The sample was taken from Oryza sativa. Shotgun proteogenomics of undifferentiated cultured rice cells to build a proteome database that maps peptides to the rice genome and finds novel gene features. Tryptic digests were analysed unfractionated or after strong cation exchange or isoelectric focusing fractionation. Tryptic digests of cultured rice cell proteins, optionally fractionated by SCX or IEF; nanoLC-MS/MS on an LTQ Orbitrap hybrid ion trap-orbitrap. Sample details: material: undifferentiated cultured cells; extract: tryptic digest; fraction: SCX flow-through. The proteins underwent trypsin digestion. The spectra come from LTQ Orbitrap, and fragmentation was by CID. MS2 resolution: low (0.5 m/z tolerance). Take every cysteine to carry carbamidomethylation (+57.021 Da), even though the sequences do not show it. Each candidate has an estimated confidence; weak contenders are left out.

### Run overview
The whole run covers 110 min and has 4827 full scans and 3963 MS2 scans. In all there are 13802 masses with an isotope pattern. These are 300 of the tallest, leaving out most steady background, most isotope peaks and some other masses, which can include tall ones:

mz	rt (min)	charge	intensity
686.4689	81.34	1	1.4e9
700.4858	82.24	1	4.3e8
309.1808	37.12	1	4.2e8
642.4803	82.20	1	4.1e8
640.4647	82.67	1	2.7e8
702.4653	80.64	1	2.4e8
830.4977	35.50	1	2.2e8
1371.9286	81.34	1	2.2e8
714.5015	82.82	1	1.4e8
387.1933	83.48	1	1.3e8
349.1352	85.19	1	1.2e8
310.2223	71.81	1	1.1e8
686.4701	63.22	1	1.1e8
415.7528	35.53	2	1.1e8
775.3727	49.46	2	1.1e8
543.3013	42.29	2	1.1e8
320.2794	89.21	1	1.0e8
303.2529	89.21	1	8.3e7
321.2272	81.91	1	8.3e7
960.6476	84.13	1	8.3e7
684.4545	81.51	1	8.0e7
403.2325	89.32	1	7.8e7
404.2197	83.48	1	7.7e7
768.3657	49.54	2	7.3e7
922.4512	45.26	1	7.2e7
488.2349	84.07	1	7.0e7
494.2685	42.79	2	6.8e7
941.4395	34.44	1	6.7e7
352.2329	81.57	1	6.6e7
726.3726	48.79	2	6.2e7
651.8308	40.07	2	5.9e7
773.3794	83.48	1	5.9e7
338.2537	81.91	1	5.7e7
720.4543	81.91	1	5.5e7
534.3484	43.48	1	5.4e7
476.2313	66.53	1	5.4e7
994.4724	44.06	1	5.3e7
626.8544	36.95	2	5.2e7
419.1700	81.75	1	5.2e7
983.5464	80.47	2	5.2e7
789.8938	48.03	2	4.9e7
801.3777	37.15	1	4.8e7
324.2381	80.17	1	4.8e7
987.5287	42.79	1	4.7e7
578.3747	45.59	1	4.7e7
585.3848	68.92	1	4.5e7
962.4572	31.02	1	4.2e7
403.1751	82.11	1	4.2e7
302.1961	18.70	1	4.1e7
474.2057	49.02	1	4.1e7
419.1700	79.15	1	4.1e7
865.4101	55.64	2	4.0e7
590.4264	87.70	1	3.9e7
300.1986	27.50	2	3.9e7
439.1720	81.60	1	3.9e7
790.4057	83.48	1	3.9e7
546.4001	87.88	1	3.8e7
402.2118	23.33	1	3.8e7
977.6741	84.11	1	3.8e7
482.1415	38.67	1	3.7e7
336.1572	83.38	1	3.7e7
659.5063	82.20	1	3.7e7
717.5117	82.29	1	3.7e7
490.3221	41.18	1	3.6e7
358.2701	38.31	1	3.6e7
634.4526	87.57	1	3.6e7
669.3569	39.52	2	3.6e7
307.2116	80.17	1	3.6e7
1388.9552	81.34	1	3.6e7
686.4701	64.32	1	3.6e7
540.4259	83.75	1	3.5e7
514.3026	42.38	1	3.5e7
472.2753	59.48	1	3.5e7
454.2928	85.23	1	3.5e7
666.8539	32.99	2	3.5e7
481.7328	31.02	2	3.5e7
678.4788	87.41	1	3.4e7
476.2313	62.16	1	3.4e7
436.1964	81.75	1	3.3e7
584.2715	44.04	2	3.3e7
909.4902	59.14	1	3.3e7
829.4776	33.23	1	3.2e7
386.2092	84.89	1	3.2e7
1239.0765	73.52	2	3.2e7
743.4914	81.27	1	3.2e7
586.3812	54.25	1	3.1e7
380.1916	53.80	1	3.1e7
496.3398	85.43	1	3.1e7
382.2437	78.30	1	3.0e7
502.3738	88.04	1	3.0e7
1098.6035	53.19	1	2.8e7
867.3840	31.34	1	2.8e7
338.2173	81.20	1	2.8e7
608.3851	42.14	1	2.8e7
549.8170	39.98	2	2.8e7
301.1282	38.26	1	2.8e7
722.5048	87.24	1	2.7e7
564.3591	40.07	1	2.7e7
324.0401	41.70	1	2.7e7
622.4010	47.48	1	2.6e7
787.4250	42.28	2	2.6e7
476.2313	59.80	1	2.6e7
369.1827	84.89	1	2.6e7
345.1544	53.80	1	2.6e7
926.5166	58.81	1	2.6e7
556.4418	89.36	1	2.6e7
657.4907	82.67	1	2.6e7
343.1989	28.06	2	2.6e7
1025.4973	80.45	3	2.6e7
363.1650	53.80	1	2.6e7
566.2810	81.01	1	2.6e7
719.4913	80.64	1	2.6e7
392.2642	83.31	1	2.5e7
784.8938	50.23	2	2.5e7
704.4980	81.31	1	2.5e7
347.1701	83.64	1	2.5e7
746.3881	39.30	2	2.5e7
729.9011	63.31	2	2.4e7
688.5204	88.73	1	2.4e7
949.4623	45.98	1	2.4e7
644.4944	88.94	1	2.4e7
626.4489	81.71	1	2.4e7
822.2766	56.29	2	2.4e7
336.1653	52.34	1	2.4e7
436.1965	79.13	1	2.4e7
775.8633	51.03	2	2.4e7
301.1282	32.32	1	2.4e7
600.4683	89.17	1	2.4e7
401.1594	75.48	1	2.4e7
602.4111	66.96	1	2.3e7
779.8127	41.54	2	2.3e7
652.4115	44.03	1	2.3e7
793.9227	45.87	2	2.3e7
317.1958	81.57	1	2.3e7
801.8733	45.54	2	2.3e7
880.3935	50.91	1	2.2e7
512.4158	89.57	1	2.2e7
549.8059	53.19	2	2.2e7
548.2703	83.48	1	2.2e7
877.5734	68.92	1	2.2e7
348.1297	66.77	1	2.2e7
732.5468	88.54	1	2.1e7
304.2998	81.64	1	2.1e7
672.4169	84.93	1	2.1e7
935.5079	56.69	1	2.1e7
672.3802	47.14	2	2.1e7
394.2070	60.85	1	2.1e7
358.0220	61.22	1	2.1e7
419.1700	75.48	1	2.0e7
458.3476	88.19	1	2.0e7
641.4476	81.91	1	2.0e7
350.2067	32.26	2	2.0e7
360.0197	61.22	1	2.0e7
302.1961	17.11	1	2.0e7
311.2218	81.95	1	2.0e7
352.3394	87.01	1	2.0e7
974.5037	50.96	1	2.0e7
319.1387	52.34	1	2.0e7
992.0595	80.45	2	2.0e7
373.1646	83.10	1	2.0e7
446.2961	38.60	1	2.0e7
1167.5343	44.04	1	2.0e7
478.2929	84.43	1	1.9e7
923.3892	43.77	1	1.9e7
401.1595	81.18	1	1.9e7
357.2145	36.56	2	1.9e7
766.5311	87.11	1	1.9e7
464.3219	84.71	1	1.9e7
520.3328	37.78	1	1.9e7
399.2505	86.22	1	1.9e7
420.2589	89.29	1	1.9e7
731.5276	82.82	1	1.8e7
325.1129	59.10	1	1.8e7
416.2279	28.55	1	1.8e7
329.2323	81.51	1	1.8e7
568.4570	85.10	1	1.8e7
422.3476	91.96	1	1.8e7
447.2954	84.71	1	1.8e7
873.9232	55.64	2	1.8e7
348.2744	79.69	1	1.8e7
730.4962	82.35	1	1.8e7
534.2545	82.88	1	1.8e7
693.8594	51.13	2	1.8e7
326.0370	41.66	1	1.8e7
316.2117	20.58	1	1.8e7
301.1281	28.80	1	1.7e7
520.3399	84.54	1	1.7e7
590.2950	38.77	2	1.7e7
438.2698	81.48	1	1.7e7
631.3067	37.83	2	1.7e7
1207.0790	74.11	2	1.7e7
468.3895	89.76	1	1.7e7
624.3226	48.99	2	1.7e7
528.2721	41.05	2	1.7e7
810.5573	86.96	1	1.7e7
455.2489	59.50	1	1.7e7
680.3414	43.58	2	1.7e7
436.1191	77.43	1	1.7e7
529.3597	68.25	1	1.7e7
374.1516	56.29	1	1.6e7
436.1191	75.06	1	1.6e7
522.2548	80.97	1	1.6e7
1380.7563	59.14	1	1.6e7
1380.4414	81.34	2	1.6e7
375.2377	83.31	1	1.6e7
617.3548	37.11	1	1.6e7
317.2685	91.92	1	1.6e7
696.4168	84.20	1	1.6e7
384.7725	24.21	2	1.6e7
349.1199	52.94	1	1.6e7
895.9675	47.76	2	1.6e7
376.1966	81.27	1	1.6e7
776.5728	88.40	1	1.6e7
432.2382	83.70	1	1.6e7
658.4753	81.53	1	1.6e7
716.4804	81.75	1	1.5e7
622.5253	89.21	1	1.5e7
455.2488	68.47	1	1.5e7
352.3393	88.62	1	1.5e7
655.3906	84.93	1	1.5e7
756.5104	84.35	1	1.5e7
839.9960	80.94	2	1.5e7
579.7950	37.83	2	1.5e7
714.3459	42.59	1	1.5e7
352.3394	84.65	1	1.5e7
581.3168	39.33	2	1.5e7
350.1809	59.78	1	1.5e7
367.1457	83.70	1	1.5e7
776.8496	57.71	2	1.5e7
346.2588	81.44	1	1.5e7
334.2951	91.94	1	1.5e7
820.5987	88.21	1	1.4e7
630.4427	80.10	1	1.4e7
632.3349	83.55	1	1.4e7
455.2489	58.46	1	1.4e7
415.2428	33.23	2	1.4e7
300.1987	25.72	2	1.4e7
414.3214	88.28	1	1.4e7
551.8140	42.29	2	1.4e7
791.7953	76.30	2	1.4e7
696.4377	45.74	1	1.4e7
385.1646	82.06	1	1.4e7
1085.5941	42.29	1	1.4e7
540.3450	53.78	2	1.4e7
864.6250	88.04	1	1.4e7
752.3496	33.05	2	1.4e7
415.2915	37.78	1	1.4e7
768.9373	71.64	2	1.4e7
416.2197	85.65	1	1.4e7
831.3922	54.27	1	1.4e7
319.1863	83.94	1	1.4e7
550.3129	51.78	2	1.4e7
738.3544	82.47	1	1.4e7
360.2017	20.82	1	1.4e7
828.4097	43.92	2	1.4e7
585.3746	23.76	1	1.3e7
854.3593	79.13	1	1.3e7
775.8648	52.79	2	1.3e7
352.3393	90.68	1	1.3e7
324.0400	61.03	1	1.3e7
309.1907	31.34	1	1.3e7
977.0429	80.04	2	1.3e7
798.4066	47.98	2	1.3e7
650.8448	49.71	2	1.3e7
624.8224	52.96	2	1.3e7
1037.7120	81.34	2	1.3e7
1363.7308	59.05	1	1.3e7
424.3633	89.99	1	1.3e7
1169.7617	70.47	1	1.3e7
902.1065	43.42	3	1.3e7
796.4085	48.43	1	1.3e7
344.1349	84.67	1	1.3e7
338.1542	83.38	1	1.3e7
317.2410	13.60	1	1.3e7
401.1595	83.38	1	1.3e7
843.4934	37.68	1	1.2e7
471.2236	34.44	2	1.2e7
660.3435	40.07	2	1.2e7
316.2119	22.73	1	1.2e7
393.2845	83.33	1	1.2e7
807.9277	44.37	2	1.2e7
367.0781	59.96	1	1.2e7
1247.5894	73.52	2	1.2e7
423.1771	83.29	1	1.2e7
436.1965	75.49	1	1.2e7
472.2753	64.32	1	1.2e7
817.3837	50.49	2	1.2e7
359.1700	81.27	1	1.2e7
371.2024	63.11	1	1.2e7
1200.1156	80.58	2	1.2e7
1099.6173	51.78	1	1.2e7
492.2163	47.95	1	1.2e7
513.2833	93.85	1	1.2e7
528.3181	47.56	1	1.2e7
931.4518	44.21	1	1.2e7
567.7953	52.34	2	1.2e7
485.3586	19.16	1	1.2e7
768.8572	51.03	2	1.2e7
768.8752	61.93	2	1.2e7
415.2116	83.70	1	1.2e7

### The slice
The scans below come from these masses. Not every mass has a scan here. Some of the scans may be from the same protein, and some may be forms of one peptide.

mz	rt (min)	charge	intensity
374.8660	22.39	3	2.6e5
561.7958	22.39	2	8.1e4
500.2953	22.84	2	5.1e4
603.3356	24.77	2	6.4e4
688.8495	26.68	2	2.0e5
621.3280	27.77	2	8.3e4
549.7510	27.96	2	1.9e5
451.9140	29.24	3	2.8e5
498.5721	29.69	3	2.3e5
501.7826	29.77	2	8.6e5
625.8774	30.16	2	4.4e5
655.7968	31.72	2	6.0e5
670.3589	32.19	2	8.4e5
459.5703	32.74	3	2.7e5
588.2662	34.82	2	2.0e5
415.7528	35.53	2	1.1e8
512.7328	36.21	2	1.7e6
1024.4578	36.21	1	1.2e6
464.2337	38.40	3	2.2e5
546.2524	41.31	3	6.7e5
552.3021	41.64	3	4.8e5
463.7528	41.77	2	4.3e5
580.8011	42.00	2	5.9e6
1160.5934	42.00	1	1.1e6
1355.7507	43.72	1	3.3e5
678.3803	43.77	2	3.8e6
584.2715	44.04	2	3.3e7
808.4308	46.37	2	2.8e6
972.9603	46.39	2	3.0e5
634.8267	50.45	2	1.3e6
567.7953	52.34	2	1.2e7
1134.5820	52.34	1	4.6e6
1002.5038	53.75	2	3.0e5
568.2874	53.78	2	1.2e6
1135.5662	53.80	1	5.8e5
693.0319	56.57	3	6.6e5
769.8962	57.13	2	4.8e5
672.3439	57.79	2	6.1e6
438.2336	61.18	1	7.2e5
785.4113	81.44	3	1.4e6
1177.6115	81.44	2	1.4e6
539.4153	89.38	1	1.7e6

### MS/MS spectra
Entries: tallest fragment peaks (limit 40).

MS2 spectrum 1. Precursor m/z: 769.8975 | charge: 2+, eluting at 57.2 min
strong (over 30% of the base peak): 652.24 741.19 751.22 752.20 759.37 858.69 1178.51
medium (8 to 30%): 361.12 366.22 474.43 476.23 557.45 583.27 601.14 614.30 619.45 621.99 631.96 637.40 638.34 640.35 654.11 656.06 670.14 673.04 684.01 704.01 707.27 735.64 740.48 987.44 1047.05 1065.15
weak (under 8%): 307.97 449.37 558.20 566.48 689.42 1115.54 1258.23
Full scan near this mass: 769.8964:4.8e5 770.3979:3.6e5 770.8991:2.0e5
Matched peaks:
* 361.12 = y3 +SVR
* 474.43 = y4 +I
* 759.37 = y7 +GEV
* 858.69 = y8 +V
* 987.44 = y9 +E
* 1115.54 = y10 +Q
* 631.96 = y11++ +F
* 1178.51 = b10
Proposed peptide: EFFQEVGEVISVR (99%)
Protein: Nucleolin 1 (Os08g0192900, Q6Z1C0)

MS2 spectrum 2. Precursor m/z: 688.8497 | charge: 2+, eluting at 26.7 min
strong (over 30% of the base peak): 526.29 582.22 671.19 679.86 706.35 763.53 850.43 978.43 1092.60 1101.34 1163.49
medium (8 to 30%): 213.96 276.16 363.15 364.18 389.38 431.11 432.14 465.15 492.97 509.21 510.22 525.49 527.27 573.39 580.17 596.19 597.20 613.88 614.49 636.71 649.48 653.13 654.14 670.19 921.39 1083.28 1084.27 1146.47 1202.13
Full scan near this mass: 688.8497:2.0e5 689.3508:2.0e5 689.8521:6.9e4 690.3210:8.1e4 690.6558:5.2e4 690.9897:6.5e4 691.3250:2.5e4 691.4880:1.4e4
Matched peaks:
* 276.16 = y2 +TR
* 389.38 = y3 +I
* 649.48 = y5 +PY
* 706.35 = y6 +G
* 763.53 = y7 +G
* 850.43 = y8 +S
* 921.39 = y9 +A
* 978.43 = y10 +G
* 1092.60 = y11 +N
* 1163.49 = y12 +A
* 582.22 = y12++
* 213.96 = b2 +NV
* 614.49 = b7
* 671.19 = b8 +G
* 1101.34 = b12
* 1146.47 = y12-NH3
* 573.39 = y12-H2O++
* 509.21 = b6-H2O
* 510.22 = b6-NH3
* 596.19 = b7-H2O
* 653.13 = b8-H2O
* 654.14 = b8-NH3
* 679.86 = parent-H2O++
Proposed peptide: NVANGASGGPYITR (99%)
Protein: Non-specific lipid-transfer protein (Os01g0822900, A0A8J8Y712)

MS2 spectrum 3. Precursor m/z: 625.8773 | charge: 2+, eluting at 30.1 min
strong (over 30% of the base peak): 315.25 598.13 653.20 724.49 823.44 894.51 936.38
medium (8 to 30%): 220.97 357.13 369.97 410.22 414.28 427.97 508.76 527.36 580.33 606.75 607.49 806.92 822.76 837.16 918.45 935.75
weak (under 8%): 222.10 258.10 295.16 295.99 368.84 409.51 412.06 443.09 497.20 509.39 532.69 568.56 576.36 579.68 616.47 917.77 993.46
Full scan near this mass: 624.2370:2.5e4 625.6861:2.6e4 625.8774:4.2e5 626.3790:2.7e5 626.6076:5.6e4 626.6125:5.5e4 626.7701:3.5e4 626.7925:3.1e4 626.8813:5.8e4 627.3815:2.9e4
Matched peaks:
* 315.25 = y3 +PAK
* 414.28 = y4 +V
* 653.20 = y7 +PAA
* 724.49 = y8 +A
* 823.44 = y9 +V
* 894.51 = y10 +A
* 993.46 = y11 +V
* 497.20 = y11++
* 532.69 = y12++ +A
* 258.10 = b3 +SVA
* 357.13 = b4 +V
* 427.97 = b5 +A
* 527.36 = b6 +V
* 598.13 = b7 +A
* 936.38 = b11
* 410.22 = b5-H2O
* 509.39 = b6-H2O
* 580.33 = b7-H2O
* 918.45 = b11-H2O
Proposed peptide: SVAVAVAPAAVPAK (99%)
Protein: Nucleolin 1 (Os08g0192900, Q6Z1C0)

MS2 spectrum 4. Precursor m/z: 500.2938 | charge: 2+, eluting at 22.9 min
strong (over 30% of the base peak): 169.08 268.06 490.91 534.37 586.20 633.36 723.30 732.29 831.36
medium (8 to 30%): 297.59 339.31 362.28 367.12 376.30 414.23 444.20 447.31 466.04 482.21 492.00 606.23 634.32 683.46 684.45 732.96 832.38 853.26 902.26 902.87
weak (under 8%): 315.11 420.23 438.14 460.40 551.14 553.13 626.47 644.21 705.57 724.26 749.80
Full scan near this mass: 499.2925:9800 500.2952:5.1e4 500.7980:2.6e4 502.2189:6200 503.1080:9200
Matched peaks:
* 376.30 = y4
* 447.31 = y5 +A
* 534.37 = y6 +S
* 633.36 = y7 +V
* 732.29 = y8 +V
* 831.36 = y9 +V
* 169.08 = b2 +PA
* 268.06 = b3 +V
* 367.12 = b4 +V
* 466.04 = b5 +V
* 553.13 = b6 +S
* 853.26 = b10
* 606.23 = b7-H2O
* 339.31 = a4
* 490.91 = parent-H2O++
* 634.32 = y7 isotope
* 832.38 = y9 isotope
Proposed peptide: PAVVVSASAAK (99%)
Protein: Os06g0523300 protein (Os06g0523300, Q0DBV7)

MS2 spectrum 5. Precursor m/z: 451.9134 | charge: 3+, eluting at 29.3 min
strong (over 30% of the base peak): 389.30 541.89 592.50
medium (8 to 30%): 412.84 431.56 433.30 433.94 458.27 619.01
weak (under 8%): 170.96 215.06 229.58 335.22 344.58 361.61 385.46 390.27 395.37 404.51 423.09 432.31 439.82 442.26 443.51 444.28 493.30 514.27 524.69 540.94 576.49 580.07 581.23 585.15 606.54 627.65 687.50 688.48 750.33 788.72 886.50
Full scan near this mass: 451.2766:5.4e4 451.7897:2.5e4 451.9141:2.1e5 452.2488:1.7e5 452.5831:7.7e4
Matched peaks:
* 458.27 = y4
* 886.50 = y7 +NWK
* 493.30 = y8++ +V
* 541.89 = y9++ +P
* 361.61 = y9+++
* 592.50 = y10++ +T
* 395.37 = y10+++
* 389.30 = y10-H2O+++
* 619.01 = y11-H2O++
* 750.33 = b7-H2O
* 439.82 = b8-H2O++
Proposed peptide: VATPVNWKPGER (99%)
Protein: 1-Cys peroxiredoxin B (Os07g0638400, P0C5D1) (or a close relative)

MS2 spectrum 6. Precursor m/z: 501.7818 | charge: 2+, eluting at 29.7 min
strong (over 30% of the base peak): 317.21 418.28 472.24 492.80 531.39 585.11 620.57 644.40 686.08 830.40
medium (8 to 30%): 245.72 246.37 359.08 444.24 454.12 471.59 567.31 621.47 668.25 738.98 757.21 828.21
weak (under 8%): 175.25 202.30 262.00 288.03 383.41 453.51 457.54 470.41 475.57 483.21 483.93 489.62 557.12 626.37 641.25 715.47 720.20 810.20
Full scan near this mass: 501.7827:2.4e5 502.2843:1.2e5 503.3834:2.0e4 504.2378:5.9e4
Matched peaks:
* 175.25 = y1 +R
* 246.37 = y2 +A
* 317.21 = y3 +A
* 418.28 = y4 +T
* 531.39 = y5 +L
* 644.40 = y6 +L
* 715.47 = y7 +A
* 830.40 = y8 +D
* 288.03 = b3 +ATD
* 359.08 = b4 +A
* 472.24 = b5 +L
* 585.11 = b6 +L
* 686.08 = b7 +T
* 757.21 = b8 +A
* 828.21 = b9 +A
* 626.37 = y6-H2O
* 454.12 = b5-H2O
* 567.31 = b6-H2O
* 668.25 = b7-H2O
* 444.24 = a5
* 492.80 = parent-H2O++
Proposed peptide: ATDALLTAAR (99%)
Protein: 1-Cys peroxiredoxin B (Os07g0638400, P0C5D1) (or a close relative)

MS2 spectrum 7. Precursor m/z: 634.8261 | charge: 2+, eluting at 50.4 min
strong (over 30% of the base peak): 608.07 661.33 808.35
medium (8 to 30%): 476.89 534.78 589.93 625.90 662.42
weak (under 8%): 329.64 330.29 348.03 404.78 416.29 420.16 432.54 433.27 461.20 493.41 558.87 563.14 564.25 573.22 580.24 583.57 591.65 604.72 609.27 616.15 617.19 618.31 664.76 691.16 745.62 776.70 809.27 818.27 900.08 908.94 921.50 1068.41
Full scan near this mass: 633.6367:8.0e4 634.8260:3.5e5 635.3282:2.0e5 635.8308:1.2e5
Matched peaks:
* 661.33 = y6
* 808.35 = y7 +F
* 404.78 = y7++
* 921.50 = y8 +L
* 1068.41 = y9 +F
* 534.78 = y9++
* 348.03 = b3 +LSF
* 461.20 = b4 +L
* 608.07 = b5 +F
* 330.29 = b3-H2O
* 433.27 = a4
* 580.24 = a5
* 625.90 = parent-H2O++
* 609.27 = b5 isotope
* 662.42 = y6 isotope
* 809.27 = y7 isotope
Proposed peptide: LSFLFPACTGR (99%)
Protein: 1-Cys peroxiredoxin B (Os07g0638400, P0C5D1) (or a close relative)

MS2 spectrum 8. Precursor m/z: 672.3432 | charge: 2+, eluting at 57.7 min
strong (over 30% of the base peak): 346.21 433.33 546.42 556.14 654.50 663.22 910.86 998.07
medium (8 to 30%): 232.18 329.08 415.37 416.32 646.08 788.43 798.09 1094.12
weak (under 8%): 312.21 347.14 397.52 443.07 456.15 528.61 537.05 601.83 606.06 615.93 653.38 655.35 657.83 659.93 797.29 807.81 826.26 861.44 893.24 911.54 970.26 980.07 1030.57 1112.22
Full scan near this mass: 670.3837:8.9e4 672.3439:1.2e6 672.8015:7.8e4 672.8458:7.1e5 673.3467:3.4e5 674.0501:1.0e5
Matched peaks:
* 232.18 = y2 +GR
* 346.21 = y3 +N
* 433.33 = y4 +S
* 546.42 = y5 +L
* 788.43 = y7 +LE
* 1030.57 = y9 +EI
* 615.93 = y11++ +AE
* 443.07 = b4
* 556.14 = b5 +I
* 911.54 = b8 +LEL
* 329.08 = y3-NH3
* 415.37 = a4 or y4-H2O
* 663.22 = parent-H2O++
Proposed peptide: [Acetyl]-AAEEILELSNGR (99%)
Protein: Aldose 1-epimerase (LOC_Os10g06720, Q33AZ5)

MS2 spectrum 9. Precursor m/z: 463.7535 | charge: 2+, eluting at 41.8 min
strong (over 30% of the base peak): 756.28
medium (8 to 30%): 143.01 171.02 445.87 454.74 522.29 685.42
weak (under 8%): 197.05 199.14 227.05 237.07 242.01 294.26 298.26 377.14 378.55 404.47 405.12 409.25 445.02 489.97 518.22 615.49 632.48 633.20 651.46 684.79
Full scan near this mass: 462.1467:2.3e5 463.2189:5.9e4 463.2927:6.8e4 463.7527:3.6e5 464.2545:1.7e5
Matched peaks:
* 294.26 = y2 +FK
* 409.25 = y3 +D
* 522.29 = y4 +I
* 685.42 = y5 +Y
* 756.28 = y6 +A
* 378.55 = y6++
* 171.02 = b2 +GI
* 242.01 = b3 +A
* 405.12 = b4 +Y
* 518.22 = b5 +I
* 633.20 = b6 +D
* 143.01 = a2
* 377.14 = a4
* 454.74 = parent-H2O++
Proposed peptide: GIAYIDFK (99%)
Protein: Nucleolin 1 (Os08g0192900, Q6Z1C0)

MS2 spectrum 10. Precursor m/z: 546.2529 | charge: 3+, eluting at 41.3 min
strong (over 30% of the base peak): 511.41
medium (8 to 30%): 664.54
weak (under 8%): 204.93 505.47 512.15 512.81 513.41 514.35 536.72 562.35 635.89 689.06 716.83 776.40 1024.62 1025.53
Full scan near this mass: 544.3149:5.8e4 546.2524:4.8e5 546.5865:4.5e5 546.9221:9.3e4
Matched peaks: no ion series assigned
Proposed peptide: unknown

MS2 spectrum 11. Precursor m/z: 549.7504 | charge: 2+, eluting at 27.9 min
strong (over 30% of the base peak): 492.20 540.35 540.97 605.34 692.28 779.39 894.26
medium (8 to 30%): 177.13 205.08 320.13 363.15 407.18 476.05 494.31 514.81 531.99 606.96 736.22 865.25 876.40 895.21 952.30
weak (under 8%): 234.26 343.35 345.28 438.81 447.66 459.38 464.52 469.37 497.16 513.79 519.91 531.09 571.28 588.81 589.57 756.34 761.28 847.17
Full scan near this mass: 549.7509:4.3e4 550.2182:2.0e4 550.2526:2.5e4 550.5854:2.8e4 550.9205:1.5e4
Matched peaks:
* 234.26 = y2 +SK
* 363.15 = y3 +E
* 492.20 = y4 +E
* 605.34 = y5 +L
* 692.28 = y6 +S
* 779.39 = y7 +S
* 894.26 = y8 +D
* 447.66 = y8++
* 205.08 = b2 +GF
* 320.13 = b3 +D
* 407.18 = b4 +S
* 494.31 = b5 +S
* 736.22 = b7 +LE
* 865.25 = b8 +E
* 952.30 = b9 +S
* 345.28 = y3-H2O
* 761.28 = y7-H2O
* 876.40 = y8-H2O
* 438.81 = y8-H2O++
* 476.05 = b5-H2O
* 847.17 = b8-H2O
* 177.13 = a2
* 540.97 = parent-H2O++
* 895.21 = y8 isotope
Proposed peptide: GFDSSLEESK (99%)
Protein: Nucleolin 1 (Os08g0192900, Q6Z1C0)

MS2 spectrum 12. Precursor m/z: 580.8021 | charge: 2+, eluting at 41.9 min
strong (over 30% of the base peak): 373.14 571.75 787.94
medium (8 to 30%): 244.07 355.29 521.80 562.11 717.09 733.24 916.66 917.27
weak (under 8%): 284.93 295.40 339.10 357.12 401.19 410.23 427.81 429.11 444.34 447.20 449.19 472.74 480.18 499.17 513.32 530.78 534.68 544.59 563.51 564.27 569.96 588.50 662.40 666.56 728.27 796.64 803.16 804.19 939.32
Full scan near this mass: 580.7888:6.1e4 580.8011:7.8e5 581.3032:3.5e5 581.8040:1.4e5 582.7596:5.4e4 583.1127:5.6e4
Matched peaks:
* 244.07 = y2 +PK
* 373.14 = y3 +E
* 662.40 = y6 +AFA
* 733.24 = y7 +A
* 804.19 = y8 +A
* 357.12 = b4
* 499.17 = b6 +AA
* 569.96 = b7 +A
* 717.09 = b8 +F
* 787.94 = b9 +A
* 917.27 = b10 +E
* 339.10 = b4-H2O
* 410.23 = b5-H2O
* 571.75 = parent-H2O++
Proposed peptide: [Acetyl]-AAATAAAFAEPK (99%)
Protein: NEDD8-activating enzyme E1 regulatory subunit (OJ1754_E06.18, Q0DMA7)

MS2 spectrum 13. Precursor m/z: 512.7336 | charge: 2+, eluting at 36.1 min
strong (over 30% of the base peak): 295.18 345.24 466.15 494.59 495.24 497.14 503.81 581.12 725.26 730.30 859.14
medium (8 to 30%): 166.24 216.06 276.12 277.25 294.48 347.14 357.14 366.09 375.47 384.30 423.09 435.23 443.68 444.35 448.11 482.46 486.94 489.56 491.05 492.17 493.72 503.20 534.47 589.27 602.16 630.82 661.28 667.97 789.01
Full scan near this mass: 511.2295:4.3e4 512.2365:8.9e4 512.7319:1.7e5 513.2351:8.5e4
Matched peaks:
* 166.24 = y1 +F
* 295.18 = y2 +E
* 423.09 = y3 +Q
* 581.12 = y5 +AS
* 725.26 = y7 +GS
* 357.14 = b4
* 602.16 = b7 +SAS
* 730.30 = b8 +Q
* 859.14 = b9 +E
* 492.17 = y4-H2O
* 497.14 = b6-H2O
* 503.81 = parent-H2O++
Proposed peptide: ADIGSASQEF (99%)
Protein: Probable histone H2AXb (Os12g0530000, Q2QPG9)

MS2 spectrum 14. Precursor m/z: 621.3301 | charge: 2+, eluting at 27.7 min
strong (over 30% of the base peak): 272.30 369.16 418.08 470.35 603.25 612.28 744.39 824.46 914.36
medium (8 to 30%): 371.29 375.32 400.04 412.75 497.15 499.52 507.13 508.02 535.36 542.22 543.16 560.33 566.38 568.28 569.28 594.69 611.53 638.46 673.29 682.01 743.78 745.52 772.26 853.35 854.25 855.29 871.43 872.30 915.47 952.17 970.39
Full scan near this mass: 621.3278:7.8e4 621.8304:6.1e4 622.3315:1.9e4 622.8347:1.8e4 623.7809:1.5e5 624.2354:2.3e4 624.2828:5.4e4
Matched peaks:
* 272.30 = y2 +PR
* 371.29 = y3 +V
* 470.35 = y4 +V
* 824.46 = y8
* 412.75 = y8++
* 542.22 = y11++ +SGD
* 418.08 = b5
* 673.29 = b8 +PSA
* 772.26 = b9 +V
* 871.43 = b10 +V
* 970.39 = b11 +V
* 497.15 = b6-H2O
* 853.35 = b10-H2O
* 612.28 = parent-H2O++
* 854.25 = b10-H2O isotope
Proposed peptide: ASSGDPSAVVVPR (99%)
Protein: Os12g0605400 protein (LOC_Os12g41220, Q2QMG7)

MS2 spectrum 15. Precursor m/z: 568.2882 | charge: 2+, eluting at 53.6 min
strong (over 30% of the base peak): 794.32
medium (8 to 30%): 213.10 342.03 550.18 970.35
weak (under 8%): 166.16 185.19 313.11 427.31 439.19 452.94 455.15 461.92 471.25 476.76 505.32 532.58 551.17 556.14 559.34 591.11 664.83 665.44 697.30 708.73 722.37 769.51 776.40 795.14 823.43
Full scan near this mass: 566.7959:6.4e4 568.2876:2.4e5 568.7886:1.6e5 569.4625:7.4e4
Matched peaks:
* 313.11 = y2 +FF
* 471.25 = y4 +GT
* 697.30 = y6 +PE
* 794.32 = y7 +P
* 213.10 = b2 +LV
* 342.03 = b3 +Q[Deamidated]
* 665.44 = b6 +PPE
* 722.37 = b7 +G
* 823.43 = b8 +T
* 970.35 = b9 +F
* 185.19 = a2
* 795.14 = y7 isotope
Proposed peptide: LVQ[Deamidated]PPEGTFF (98%)
Protein: Os12g0605400 protein (LOC_Os12g41220, Q2QMG7)

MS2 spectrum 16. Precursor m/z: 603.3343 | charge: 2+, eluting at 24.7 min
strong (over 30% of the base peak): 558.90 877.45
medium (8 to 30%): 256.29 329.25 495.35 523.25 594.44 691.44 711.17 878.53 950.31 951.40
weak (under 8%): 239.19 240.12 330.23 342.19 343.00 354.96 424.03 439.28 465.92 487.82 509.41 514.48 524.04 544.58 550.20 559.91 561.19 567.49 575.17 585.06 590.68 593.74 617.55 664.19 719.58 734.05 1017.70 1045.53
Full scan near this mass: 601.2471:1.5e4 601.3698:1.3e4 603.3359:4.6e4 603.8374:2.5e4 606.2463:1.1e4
Matched peaks:
* 329.25 = y4
* 711.17 = y8
* 950.31 = y11 +PAA
* 256.29 = b2 +VR
* 495.35 = b5 +PAA
* 691.44 = b7 +PV
* 877.45 = b9 +GE
* 1045.53 = b11 +PA
* 523.25 = b11++
* 558.90 = b12++ +A
* 239.19 = b2-NH3
* 575.17 = b6-NH3
* 594.44 = parent-H2O++
* 878.53 = b9 isotope
* 951.40 = y11 isotope
Proposed peptide: VRPAAPVGEPAAA (99%)
Protein: HMG-Y-related protein A (Os09g0402100, A0A0P0XMB0)

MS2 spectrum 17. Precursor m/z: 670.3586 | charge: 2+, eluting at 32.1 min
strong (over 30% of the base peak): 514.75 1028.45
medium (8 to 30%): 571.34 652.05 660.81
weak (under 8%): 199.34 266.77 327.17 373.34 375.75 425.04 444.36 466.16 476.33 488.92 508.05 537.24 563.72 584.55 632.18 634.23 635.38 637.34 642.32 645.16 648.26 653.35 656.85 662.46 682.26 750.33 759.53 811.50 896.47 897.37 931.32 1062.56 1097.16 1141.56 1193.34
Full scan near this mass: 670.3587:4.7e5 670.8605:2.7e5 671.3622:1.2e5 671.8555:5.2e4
Matched peaks:
* 476.33 = y4
* 931.32 = y9
* 1028.45 = y10 +P
* 514.75 = y10++
* 1141.56 = y11 +I
* 571.34 = y11++
* 199.34 = b2 +VV
Proposed peptide: VVIPPGVSDEEAK (99%)
Protein: 1-Cys peroxiredoxin B (Os07g0638400, P0C5D1) (or a close relative)

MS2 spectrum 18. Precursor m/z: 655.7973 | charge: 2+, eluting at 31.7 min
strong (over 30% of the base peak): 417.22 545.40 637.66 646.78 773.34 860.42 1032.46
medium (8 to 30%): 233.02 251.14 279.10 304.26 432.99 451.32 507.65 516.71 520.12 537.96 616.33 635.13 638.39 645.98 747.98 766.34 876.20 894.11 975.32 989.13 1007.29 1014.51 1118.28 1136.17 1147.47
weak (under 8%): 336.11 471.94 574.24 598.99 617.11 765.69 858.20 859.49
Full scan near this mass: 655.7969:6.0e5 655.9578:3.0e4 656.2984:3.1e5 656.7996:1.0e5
Matched peaks:
* 304.26 = y2 +ER
* 417.22 = y3 +L
* 545.40 = y4 +Q
* 773.34 = y6 +DL
* 860.42 = y7 +S
* 975.32 = y8 +D
* 1032.46 = y9 +G
* 516.71 = y9++
* 1147.47 = y10 +D
* 574.24 = y10++
* 279.10 = b2 +YD
* 336.11 = b3 +G
* 451.32 = b4 +D
* 537.96 = b5 +S
* 766.34 = b7 +DL
* 894.11 = b8 +Q
* 1007.29 = b9 +L
* 1014.51 = y9-H2O
* 432.99 = b4-H2O
* 520.12 = b5-H2O
* 635.13 = b6-H2O
* 876.20 = b8-H2O
* 1118.28 = b10-H2O
* 251.14 = a2
* 646.78 = parent-H2O++
Proposed peptide: YDGDSDLQLER (99%)
Protein: Tubulin beta-2 chain (TUBB2, Q8H7U1)

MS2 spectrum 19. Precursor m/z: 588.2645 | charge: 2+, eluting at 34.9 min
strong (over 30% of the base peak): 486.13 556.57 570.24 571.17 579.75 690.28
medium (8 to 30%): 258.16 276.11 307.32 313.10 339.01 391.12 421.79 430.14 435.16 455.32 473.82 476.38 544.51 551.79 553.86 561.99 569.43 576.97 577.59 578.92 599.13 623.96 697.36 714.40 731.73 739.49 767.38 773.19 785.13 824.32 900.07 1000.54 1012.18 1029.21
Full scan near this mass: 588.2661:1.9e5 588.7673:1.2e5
Matched peaks:
* 276.11 = y2 +EK
* 391.12 = y3 +D
* 576.97 = y5 +DA
* 690.28 = y6 +I
* 476.38 = y8++ +NM[Oxidation]
* 339.01 = b3 +[Gln->pyro-Glu]-QLN
* 486.13 = b4 +M[Oxidation]
* 599.13 = b5 +I
* 714.40 = b6 +D
* 785.13 = b7 +A
* 1029.21 = b9 +DE
* 258.16 = y2-H2O
* 697.36 = b6-NH3
* 767.38 = b7-H2O
Proposed peptide: [Gln->pyro-Glu]-QLNM[Oxidation]IDADEK (99%)
Protein: 1-Cys peroxiredoxin B (Os07g0638400, P0C5D1) (or a close relative)

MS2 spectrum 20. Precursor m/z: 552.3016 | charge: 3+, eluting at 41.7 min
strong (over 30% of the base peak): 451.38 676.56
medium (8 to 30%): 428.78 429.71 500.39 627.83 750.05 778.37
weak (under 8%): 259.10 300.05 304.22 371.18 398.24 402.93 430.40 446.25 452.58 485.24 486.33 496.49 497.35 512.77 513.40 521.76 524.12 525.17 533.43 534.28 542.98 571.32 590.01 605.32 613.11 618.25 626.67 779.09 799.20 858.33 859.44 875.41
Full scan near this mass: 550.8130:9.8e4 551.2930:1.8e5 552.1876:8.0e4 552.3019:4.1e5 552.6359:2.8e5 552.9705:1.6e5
Matched peaks:
* 428.78 = y7++
* 521.76 = y9++ +AD
* 571.32 = y10++ +V
* 627.83 = y11++ +I
* 676.56 = y12++ +P
* 451.38 = y12+++
* 750.05 = y13++ +F
* 500.39 = y13+++
* 778.37 = y14++ +G
* 304.22 = b3 +VGF
Proposed peptide: VGFPIVADPDREAIR (99%)
Protein: 1-Cys peroxiredoxin B (Os07g0638400, P0C5D1) (or a close relative)

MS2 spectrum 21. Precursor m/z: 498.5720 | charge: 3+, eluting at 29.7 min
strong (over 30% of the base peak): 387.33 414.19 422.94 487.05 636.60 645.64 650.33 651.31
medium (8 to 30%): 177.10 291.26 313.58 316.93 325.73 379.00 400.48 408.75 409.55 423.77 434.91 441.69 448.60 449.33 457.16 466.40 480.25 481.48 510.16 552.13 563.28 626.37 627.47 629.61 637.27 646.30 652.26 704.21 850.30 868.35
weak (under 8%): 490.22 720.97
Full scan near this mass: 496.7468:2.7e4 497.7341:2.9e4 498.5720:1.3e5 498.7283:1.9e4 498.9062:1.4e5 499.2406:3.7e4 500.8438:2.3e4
Matched peaks:
* 563.28 = y5
* 650.33 = y6 +S
* 325.73 = y6++
* 868.35 = y8 +FA
* 434.91 = y8++
* 645.64 = y12++
* 626.37 = b6
* 313.58 = b6++
* 387.33 = b7++ +F
* 422.94 = b8++ +A
* 466.40 = b9++ +S
* 510.16 = b10++ +S
* 480.25 = b5-H2O
* 177.10 = a2
* 627.47 = b6 isotope
Proposed peptide: GFGHVQFASSEEAK (90%)
Protein: Nucleolin 1 (Os08g0192900, Q6Z1C0)

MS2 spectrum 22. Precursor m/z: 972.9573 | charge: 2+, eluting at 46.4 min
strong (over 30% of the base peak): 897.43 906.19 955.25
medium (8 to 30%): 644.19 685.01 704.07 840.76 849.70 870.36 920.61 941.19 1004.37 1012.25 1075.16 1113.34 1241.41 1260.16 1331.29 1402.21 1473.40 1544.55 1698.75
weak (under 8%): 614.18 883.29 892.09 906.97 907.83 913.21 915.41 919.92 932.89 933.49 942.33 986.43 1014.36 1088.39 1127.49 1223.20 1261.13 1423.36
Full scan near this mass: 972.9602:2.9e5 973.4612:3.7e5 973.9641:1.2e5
Matched peaks:
* 704.07 = y6
* 1004.37 = y10
* 1075.16 = y11 +A
* 1260.16 = y14 +GGA
* 1331.29 = y15 +A
* 1402.21 = y16 +A
* 1473.40 = y17 +A
* 1544.55 = y18 +A
* 614.18 = b7
* 685.01 = b8 +A
* 870.36 = b11 +GGA
* 941.19 = b12 +A
* 1012.25 = b13 +A
* 1113.34 = b14 +T
* 1241.41 = b16 +GA
* 1698.75 = b20
* 915.41 = y9-H2O
* 986.43 = y10-H2O
* 1223.20 = b16-H2O
* 1423.36 = b18-H2O
* 913.21 = a12
* 942.33 = b12 isotope
* 1261.13 = y14 isotope
Proposed peptide: ADDVAAAAGGAAATGASLQEID (99%)
Protein: Uncharacterized protein (OsJ_00311, A2ZP31)

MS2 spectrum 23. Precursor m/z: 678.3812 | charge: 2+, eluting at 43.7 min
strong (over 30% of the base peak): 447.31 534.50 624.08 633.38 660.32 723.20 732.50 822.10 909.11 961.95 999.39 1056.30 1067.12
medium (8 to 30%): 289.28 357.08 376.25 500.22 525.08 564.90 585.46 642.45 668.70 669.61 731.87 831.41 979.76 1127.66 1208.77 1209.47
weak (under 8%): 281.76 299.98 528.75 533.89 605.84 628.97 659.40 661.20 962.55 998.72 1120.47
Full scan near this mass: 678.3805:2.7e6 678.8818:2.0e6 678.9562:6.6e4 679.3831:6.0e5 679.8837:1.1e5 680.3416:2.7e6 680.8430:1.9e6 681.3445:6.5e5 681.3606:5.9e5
Relative to scan 4, this peptide measures about 356.17 Da heavier. Recurring here: that scan's y4, y5, y6, y7, y8 and y9. Moved by the same mass: scan 4's b2 to 525.08 (b6 here), b3 to 624.08 (b7 here), b4 to 723.20 (b8 here), b5 to 822.10 (b9 here), b6 to 909.11 (b10 here).
Matched peaks:
* 289.28 = y3 +AAK
* 376.25 = y4 +S
* 447.31 = y5 +A
* 533.89 = y6 +S
* 633.38 = y7 +V
* 732.50 = y8 +V
* 831.41 = y9 +V
* 999.39 = y11 +PA
* 500.22 = y11++
* 1056.30 = y12 +G
* 528.75 = y12++
* 585.46 = y13++ +L
* 628.97 = y14++ +S
* 299.98 = b3 +[Acetyl]-GSL
* 357.08 = b4 +G
* 525.08 = b6 +PA
* 624.08 = b7 +V
* 723.20 = b8 +V
* 822.10 = b9 +V
* 909.11 = b10 +S
* 1209.47 = b14
* 281.76 = b3-H2O
* 962.55 = b11-H2O
* 1120.47 = b13-H2O
Proposed peptide: [Acetyl]-GSLGPAVVVSASAAK (99%)
Protein: Os06g0523300 protein (Os06g0523300, Q0DBV7)

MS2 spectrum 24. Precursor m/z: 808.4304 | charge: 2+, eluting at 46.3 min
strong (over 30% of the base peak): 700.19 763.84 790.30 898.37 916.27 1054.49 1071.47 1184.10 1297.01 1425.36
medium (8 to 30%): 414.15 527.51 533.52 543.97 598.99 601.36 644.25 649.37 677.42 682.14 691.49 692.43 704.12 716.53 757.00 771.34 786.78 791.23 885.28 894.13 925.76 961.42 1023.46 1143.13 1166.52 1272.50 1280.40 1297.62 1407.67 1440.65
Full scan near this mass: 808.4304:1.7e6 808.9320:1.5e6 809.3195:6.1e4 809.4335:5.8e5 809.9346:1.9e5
Matched peaks:
* 644.25 = y6
* 916.27 = y9 +ANS
* 1272.50 = y13
* 543.97 = b5
* 601.36 = b6 +G
* 700.19 = b7 +V
* 771.34 = b8 +A
* 885.28 = b9 +N
* 1071.47 = b11 +SV
* 1297.62 = b13 +II
* 1425.36 = b14 +Q
* 414.15 = y4-H2O
* 682.14 = b7-H2O
* 1166.52 = b12-H2O
* 1280.40 = b13-NH3
* 1407.67 = b14-H2O
Proposed peptide: TIEEAGVANSVIIQTA (99%)
Protein: Os06g0634600 protein (Os06g0634600, A0A0P0WZ08)

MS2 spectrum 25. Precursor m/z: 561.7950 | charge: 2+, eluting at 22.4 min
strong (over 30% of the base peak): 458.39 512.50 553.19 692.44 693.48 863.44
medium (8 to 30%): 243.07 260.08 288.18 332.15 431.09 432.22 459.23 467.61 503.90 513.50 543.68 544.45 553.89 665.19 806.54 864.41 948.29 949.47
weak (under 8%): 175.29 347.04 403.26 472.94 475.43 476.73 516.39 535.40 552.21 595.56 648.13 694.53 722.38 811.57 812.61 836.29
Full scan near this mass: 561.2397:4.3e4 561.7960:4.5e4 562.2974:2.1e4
Matched peaks:
* 175.29 = y1 +R
* 288.18 = y2 +I
* 458.39 = y4 +GL
* 692.44 = y6 +PH
* 347.04 = y6++
* 806.54 = y7 +N
* 863.44 = y8 +G
* 512.50 = y9++ +C
* 260.08 = b2 +VC
* 431.09 = b4 +GN
* 665.19 = b6 +PH
* 722.38 = b7 +G
* 948.29 = b9 +LI
* 648.13 = b6-NH3
* 403.26 = a4
* 553.19 = parent-H2O++
* 459.23 = y4 isotope
* 693.48 = y6 isotope
* 864.41 = y8 isotope
* 949.47 = b9 isotope
Proposed peptide: VCGNPHGLIR (99%)
Protein: SANT domain-containing protein (OsJ_12757, A0A8J8YB09)

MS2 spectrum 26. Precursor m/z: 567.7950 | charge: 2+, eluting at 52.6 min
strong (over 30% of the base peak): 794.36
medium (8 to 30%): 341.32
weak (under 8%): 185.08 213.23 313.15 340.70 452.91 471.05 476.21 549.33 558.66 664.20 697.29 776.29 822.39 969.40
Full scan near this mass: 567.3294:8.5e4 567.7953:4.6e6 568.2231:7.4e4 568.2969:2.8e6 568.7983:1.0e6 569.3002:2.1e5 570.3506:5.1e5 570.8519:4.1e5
Against scan 15, this peptide measures about 0.99 Da lighter. Recurring here: that scan's b2, y4, y6 and y7.
Matched peaks:
* 471.05 = y4
* 697.29 = y6 +PE
* 794.36 = y7 +P
* 213.23 = b2 +LV
* 341.32 = b3 +Q
* 664.20 = b6 +PPE
* 822.39 = b8 +GT
* 969.40 = b9 +F
* 776.29 = y7-H2O
* 185.08 = a2
Proposed peptide: LVQPPEGTFF (99%)
Protein: Os12g0605400 protein (LOC_Os12g41220, Q2QMG7)

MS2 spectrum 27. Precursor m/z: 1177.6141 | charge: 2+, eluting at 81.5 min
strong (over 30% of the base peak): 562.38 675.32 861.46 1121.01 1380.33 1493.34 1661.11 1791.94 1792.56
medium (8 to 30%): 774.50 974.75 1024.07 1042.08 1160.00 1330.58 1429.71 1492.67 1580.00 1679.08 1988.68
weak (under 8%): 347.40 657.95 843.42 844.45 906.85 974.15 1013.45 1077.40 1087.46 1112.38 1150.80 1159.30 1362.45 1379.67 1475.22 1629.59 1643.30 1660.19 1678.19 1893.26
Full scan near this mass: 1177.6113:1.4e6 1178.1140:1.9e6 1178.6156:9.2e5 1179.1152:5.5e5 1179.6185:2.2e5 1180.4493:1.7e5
Matched peaks:
* 562.38 = y5
* 675.32 = y6 +I
* 774.50 = y7 +V
* 861.46 = y8 +S
* 974.75 = y9 +I
* 1087.46 = y10 +I
* 1330.58 = y12 +DQ
* 1429.71 = y13 +V
* 1629.59 = y15 +SL
* 1013.45 = y19++
* 1042.08 = y20++ +G
* 1077.40 = y21++ +A
* 1121.01 = y22++ +S
* 1380.33 = b14
* 843.42 = y8-H2O
* 844.45 = y8-NH3
* 1362.45 = b14-H2O
Proposed peptide: [Acetyl]-ASAGPGLESLVDQIISVITNDGR (99%)
Protein: U6 snRNA-associated Sm-like protein LSm8 (LSM8, B9FLX7)

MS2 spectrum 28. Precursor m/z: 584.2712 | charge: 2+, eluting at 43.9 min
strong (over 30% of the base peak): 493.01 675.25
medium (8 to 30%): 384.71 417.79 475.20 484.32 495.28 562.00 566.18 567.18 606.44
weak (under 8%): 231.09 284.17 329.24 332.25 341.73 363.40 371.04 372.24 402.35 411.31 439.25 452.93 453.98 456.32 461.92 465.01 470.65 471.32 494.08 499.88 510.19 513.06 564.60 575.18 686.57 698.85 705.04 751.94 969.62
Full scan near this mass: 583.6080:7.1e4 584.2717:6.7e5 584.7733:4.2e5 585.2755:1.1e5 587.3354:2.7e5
Matched peaks: no ion series assigned
Proposed peptide: no reliable match

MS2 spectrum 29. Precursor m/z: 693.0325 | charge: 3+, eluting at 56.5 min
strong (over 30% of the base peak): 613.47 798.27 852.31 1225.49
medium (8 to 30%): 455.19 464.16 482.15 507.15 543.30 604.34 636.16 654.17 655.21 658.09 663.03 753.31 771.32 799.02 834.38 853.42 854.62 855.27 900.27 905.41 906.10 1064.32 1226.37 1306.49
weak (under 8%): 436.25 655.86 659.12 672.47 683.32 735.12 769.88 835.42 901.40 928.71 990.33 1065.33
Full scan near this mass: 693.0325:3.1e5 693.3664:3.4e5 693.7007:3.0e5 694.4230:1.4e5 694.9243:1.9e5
Matched peaks:
* 543.30 = y5
* 658.09 = y6 +D
* 771.32 = y7 +L
* 900.27 = y8 +E
* 507.15 = y9++ +L
* 1225.49 = y11 +PD
* 613.47 = y11++
* 663.03 = y12++ +V
* 769.88 = y14++ +DV
* 798.27 = y15++ +G
* 855.27 = y16++ +L
* 905.41 = y17++ +T
* 990.33 = y19++ +GL
* 482.15 = b5
* 654.17 = b7 +GD
* 753.31 = b8 +V
* 852.31 = b9 +V
* 1064.32 = b11 +PD
* 1306.49 = b13 +LE
* 464.16 = b5-H2O
* 636.16 = b7-H2O
* 834.38 = b9-H2O
* 659.12 = y6 isotope
* 835.42 = b9-H2O isotope
* 853.42 = b9 isotope
* 901.40 = y8 isotope
* 1065.33 = b11 isotope
* 1226.37 = y11 isotope
Proposed peptide: PGLTLGDVVPDLELDTTHGK (99%)
Protein: 1-Cys peroxiredoxin B (Os07g0638400, P0C5D1) (or a close relative)

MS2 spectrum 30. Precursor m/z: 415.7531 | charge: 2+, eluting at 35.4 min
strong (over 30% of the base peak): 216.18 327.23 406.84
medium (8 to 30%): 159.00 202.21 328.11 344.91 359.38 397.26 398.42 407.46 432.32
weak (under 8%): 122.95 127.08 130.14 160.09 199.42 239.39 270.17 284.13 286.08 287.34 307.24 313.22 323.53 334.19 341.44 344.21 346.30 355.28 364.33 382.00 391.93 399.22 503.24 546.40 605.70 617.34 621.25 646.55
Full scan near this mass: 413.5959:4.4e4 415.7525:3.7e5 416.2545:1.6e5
Matched peaks: no ion series assigned
Proposed peptide: unknown

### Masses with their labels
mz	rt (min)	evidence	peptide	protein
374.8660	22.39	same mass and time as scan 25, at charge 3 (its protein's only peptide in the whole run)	VCGNPHGLIR	SANT domain-containing protein (A0A8J8YB09) (rests on one peptide)
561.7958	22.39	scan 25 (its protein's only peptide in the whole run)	VCGNPHGLIR	SANT domain-containing protein (A0A8J8YB09) (rests on one peptide)
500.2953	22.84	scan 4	PAVVVSASAAK	Os06g0523300 protein (Q0DBV7)
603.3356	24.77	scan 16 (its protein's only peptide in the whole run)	VRPAAPVGEPAAA	HMG-Y-related protein A (A0A0P0XMB0) (rests on one peptide)
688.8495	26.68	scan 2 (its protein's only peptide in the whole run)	NVANGASGGPYITR	Non-specific lipid-transfer protein (A0A8J8Y712) (rests on one peptide)
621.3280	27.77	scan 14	ASSGDPSAVVVPR	Os12g0605400 protein (Q2QMG7)
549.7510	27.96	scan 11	GFDSSLEESK	Os08g0192900
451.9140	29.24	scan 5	VATPVNWKPGER	Os07g0638400 (or a close relative)
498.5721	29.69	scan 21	GFGHVQFASSEEAK	Os08g0192900
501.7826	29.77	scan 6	ATDALLTAAR	Os07g0638400 (or a close relative)
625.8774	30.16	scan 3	SVAVAVAPAAVPAK	Os08g0192900
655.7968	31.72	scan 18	YDGDSDLQLER	TUBB2
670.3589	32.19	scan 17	VVIPPGVSDEEAK	Os07g0638400 (or a close relative)
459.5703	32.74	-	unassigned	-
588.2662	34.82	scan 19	[Gln->pyro-Glu]-QLNM[Oxidation]IDADEK	Os07g0638400 (or a close relative)
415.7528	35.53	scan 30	unassigned	-
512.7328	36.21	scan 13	ADIGSASQEF	Os12g0530000
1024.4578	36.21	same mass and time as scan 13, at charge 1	ADIGSASQEF	Os12g0530000
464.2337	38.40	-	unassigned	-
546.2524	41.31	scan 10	unassigned	-
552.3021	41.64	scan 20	VGFPIVADPDREAIR	Os07g0638400 (or a close relative)
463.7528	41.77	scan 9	GIAYIDFK	Os08g0192900
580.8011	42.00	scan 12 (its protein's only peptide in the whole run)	[Acetyl]-AAATAAAFAEPK	NEDD8-activating enzyme E1 regulatory subunit (Q0DMA7) (rests on one peptide)
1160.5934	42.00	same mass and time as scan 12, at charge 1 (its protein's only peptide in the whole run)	[Acetyl]-AAATAAAFAEPK	NEDD8-activating enzyme E1 regulatory subunit (Q0DMA7) (rests on one peptide)
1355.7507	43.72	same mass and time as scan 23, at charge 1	[Acetyl]-GSLGPAVVVSASAAK	Os06g0523300 protein (Q0DBV7)
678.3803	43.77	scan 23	[Acetyl]-GSLGPAVVVSASAAK	Os06g0523300 protein (Q0DBV7)
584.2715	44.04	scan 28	unassigned	-
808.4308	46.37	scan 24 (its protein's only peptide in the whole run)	TIEEAGVANSVIIQTA	Os06g0634600 protein (A0A0P0WZ08) (rests on one peptide)
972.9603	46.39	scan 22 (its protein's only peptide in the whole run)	ADDVAAAAGGAAATGASLQEID	Uncharacterized protein (A2ZP31) (rests on one peptide)
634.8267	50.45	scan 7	LSFLFPACTGR	Os07g0638400 (or a close relative)
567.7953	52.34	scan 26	LVQPPEGTFF	Os12g0605400 protein (Q2QMG7)
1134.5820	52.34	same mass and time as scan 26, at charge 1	LVQPPEGTFF	Os12g0605400 protein (Q2QMG7)
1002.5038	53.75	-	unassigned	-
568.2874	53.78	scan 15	LVQ[Deamidated]PPEGTFF	Os12g0605400 protein (Q2QMG7)
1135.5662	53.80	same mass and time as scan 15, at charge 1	LVQ[Deamidated]PPEGTFF	Os12g0605400 protein (Q2QMG7)
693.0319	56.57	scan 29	PGLTLGDVVPDLELDTTHGK	Os07g0638400 (or a close relative)
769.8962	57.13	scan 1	EFFQEVGEVISVR	Os08g0192900
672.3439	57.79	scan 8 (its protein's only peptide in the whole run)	[Acetyl]-AAEEILELSNGR	Aldose 1-epimerase (Q33AZ5) (rests on one peptide)
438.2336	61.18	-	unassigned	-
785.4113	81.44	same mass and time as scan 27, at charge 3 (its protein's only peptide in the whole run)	[Acetyl]-ASAGPGLESLVDQIISVITNDGR	LSM8 (rests on one peptide)
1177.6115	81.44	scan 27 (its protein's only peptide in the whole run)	[Acetyl]-ASAGPGLESLVDQIISVITNDGR	LSM8 (rests on one peptide)
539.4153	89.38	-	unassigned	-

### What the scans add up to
- Scans 1, 3, 9, 11 and 21: 5 peptides of Nucleolin 1 (Os08g0192900, Q6Z1C0). These scans cover residues 8-21, 329-341, 352-365, 417-426 and 457-464 of its 572 residues.
- Scans 4 and 23: 2 peptides of Os06g0523300 protein (Os06g0523300, Q0DBV7). These scans cover residues 2-16 of its 98 residues.
- Scans 5, 6, 7, 17, 19, 20 and 29: 7 peptides of 1-Cys peroxiredoxin B (Os07g0638400, P0C5D1). These scans cover residues 2-21, 94-118, 141-151, 159-168 and 171-195 of its 220 residues. Each could also come from a close relative.
- Scans 14, 15 and 26: 2 peptides of Os12g0605400 protein (LOC_Os12g41220, Q2QMG7). These scans cover residues 2-14 and 137-146 of its 146 residues.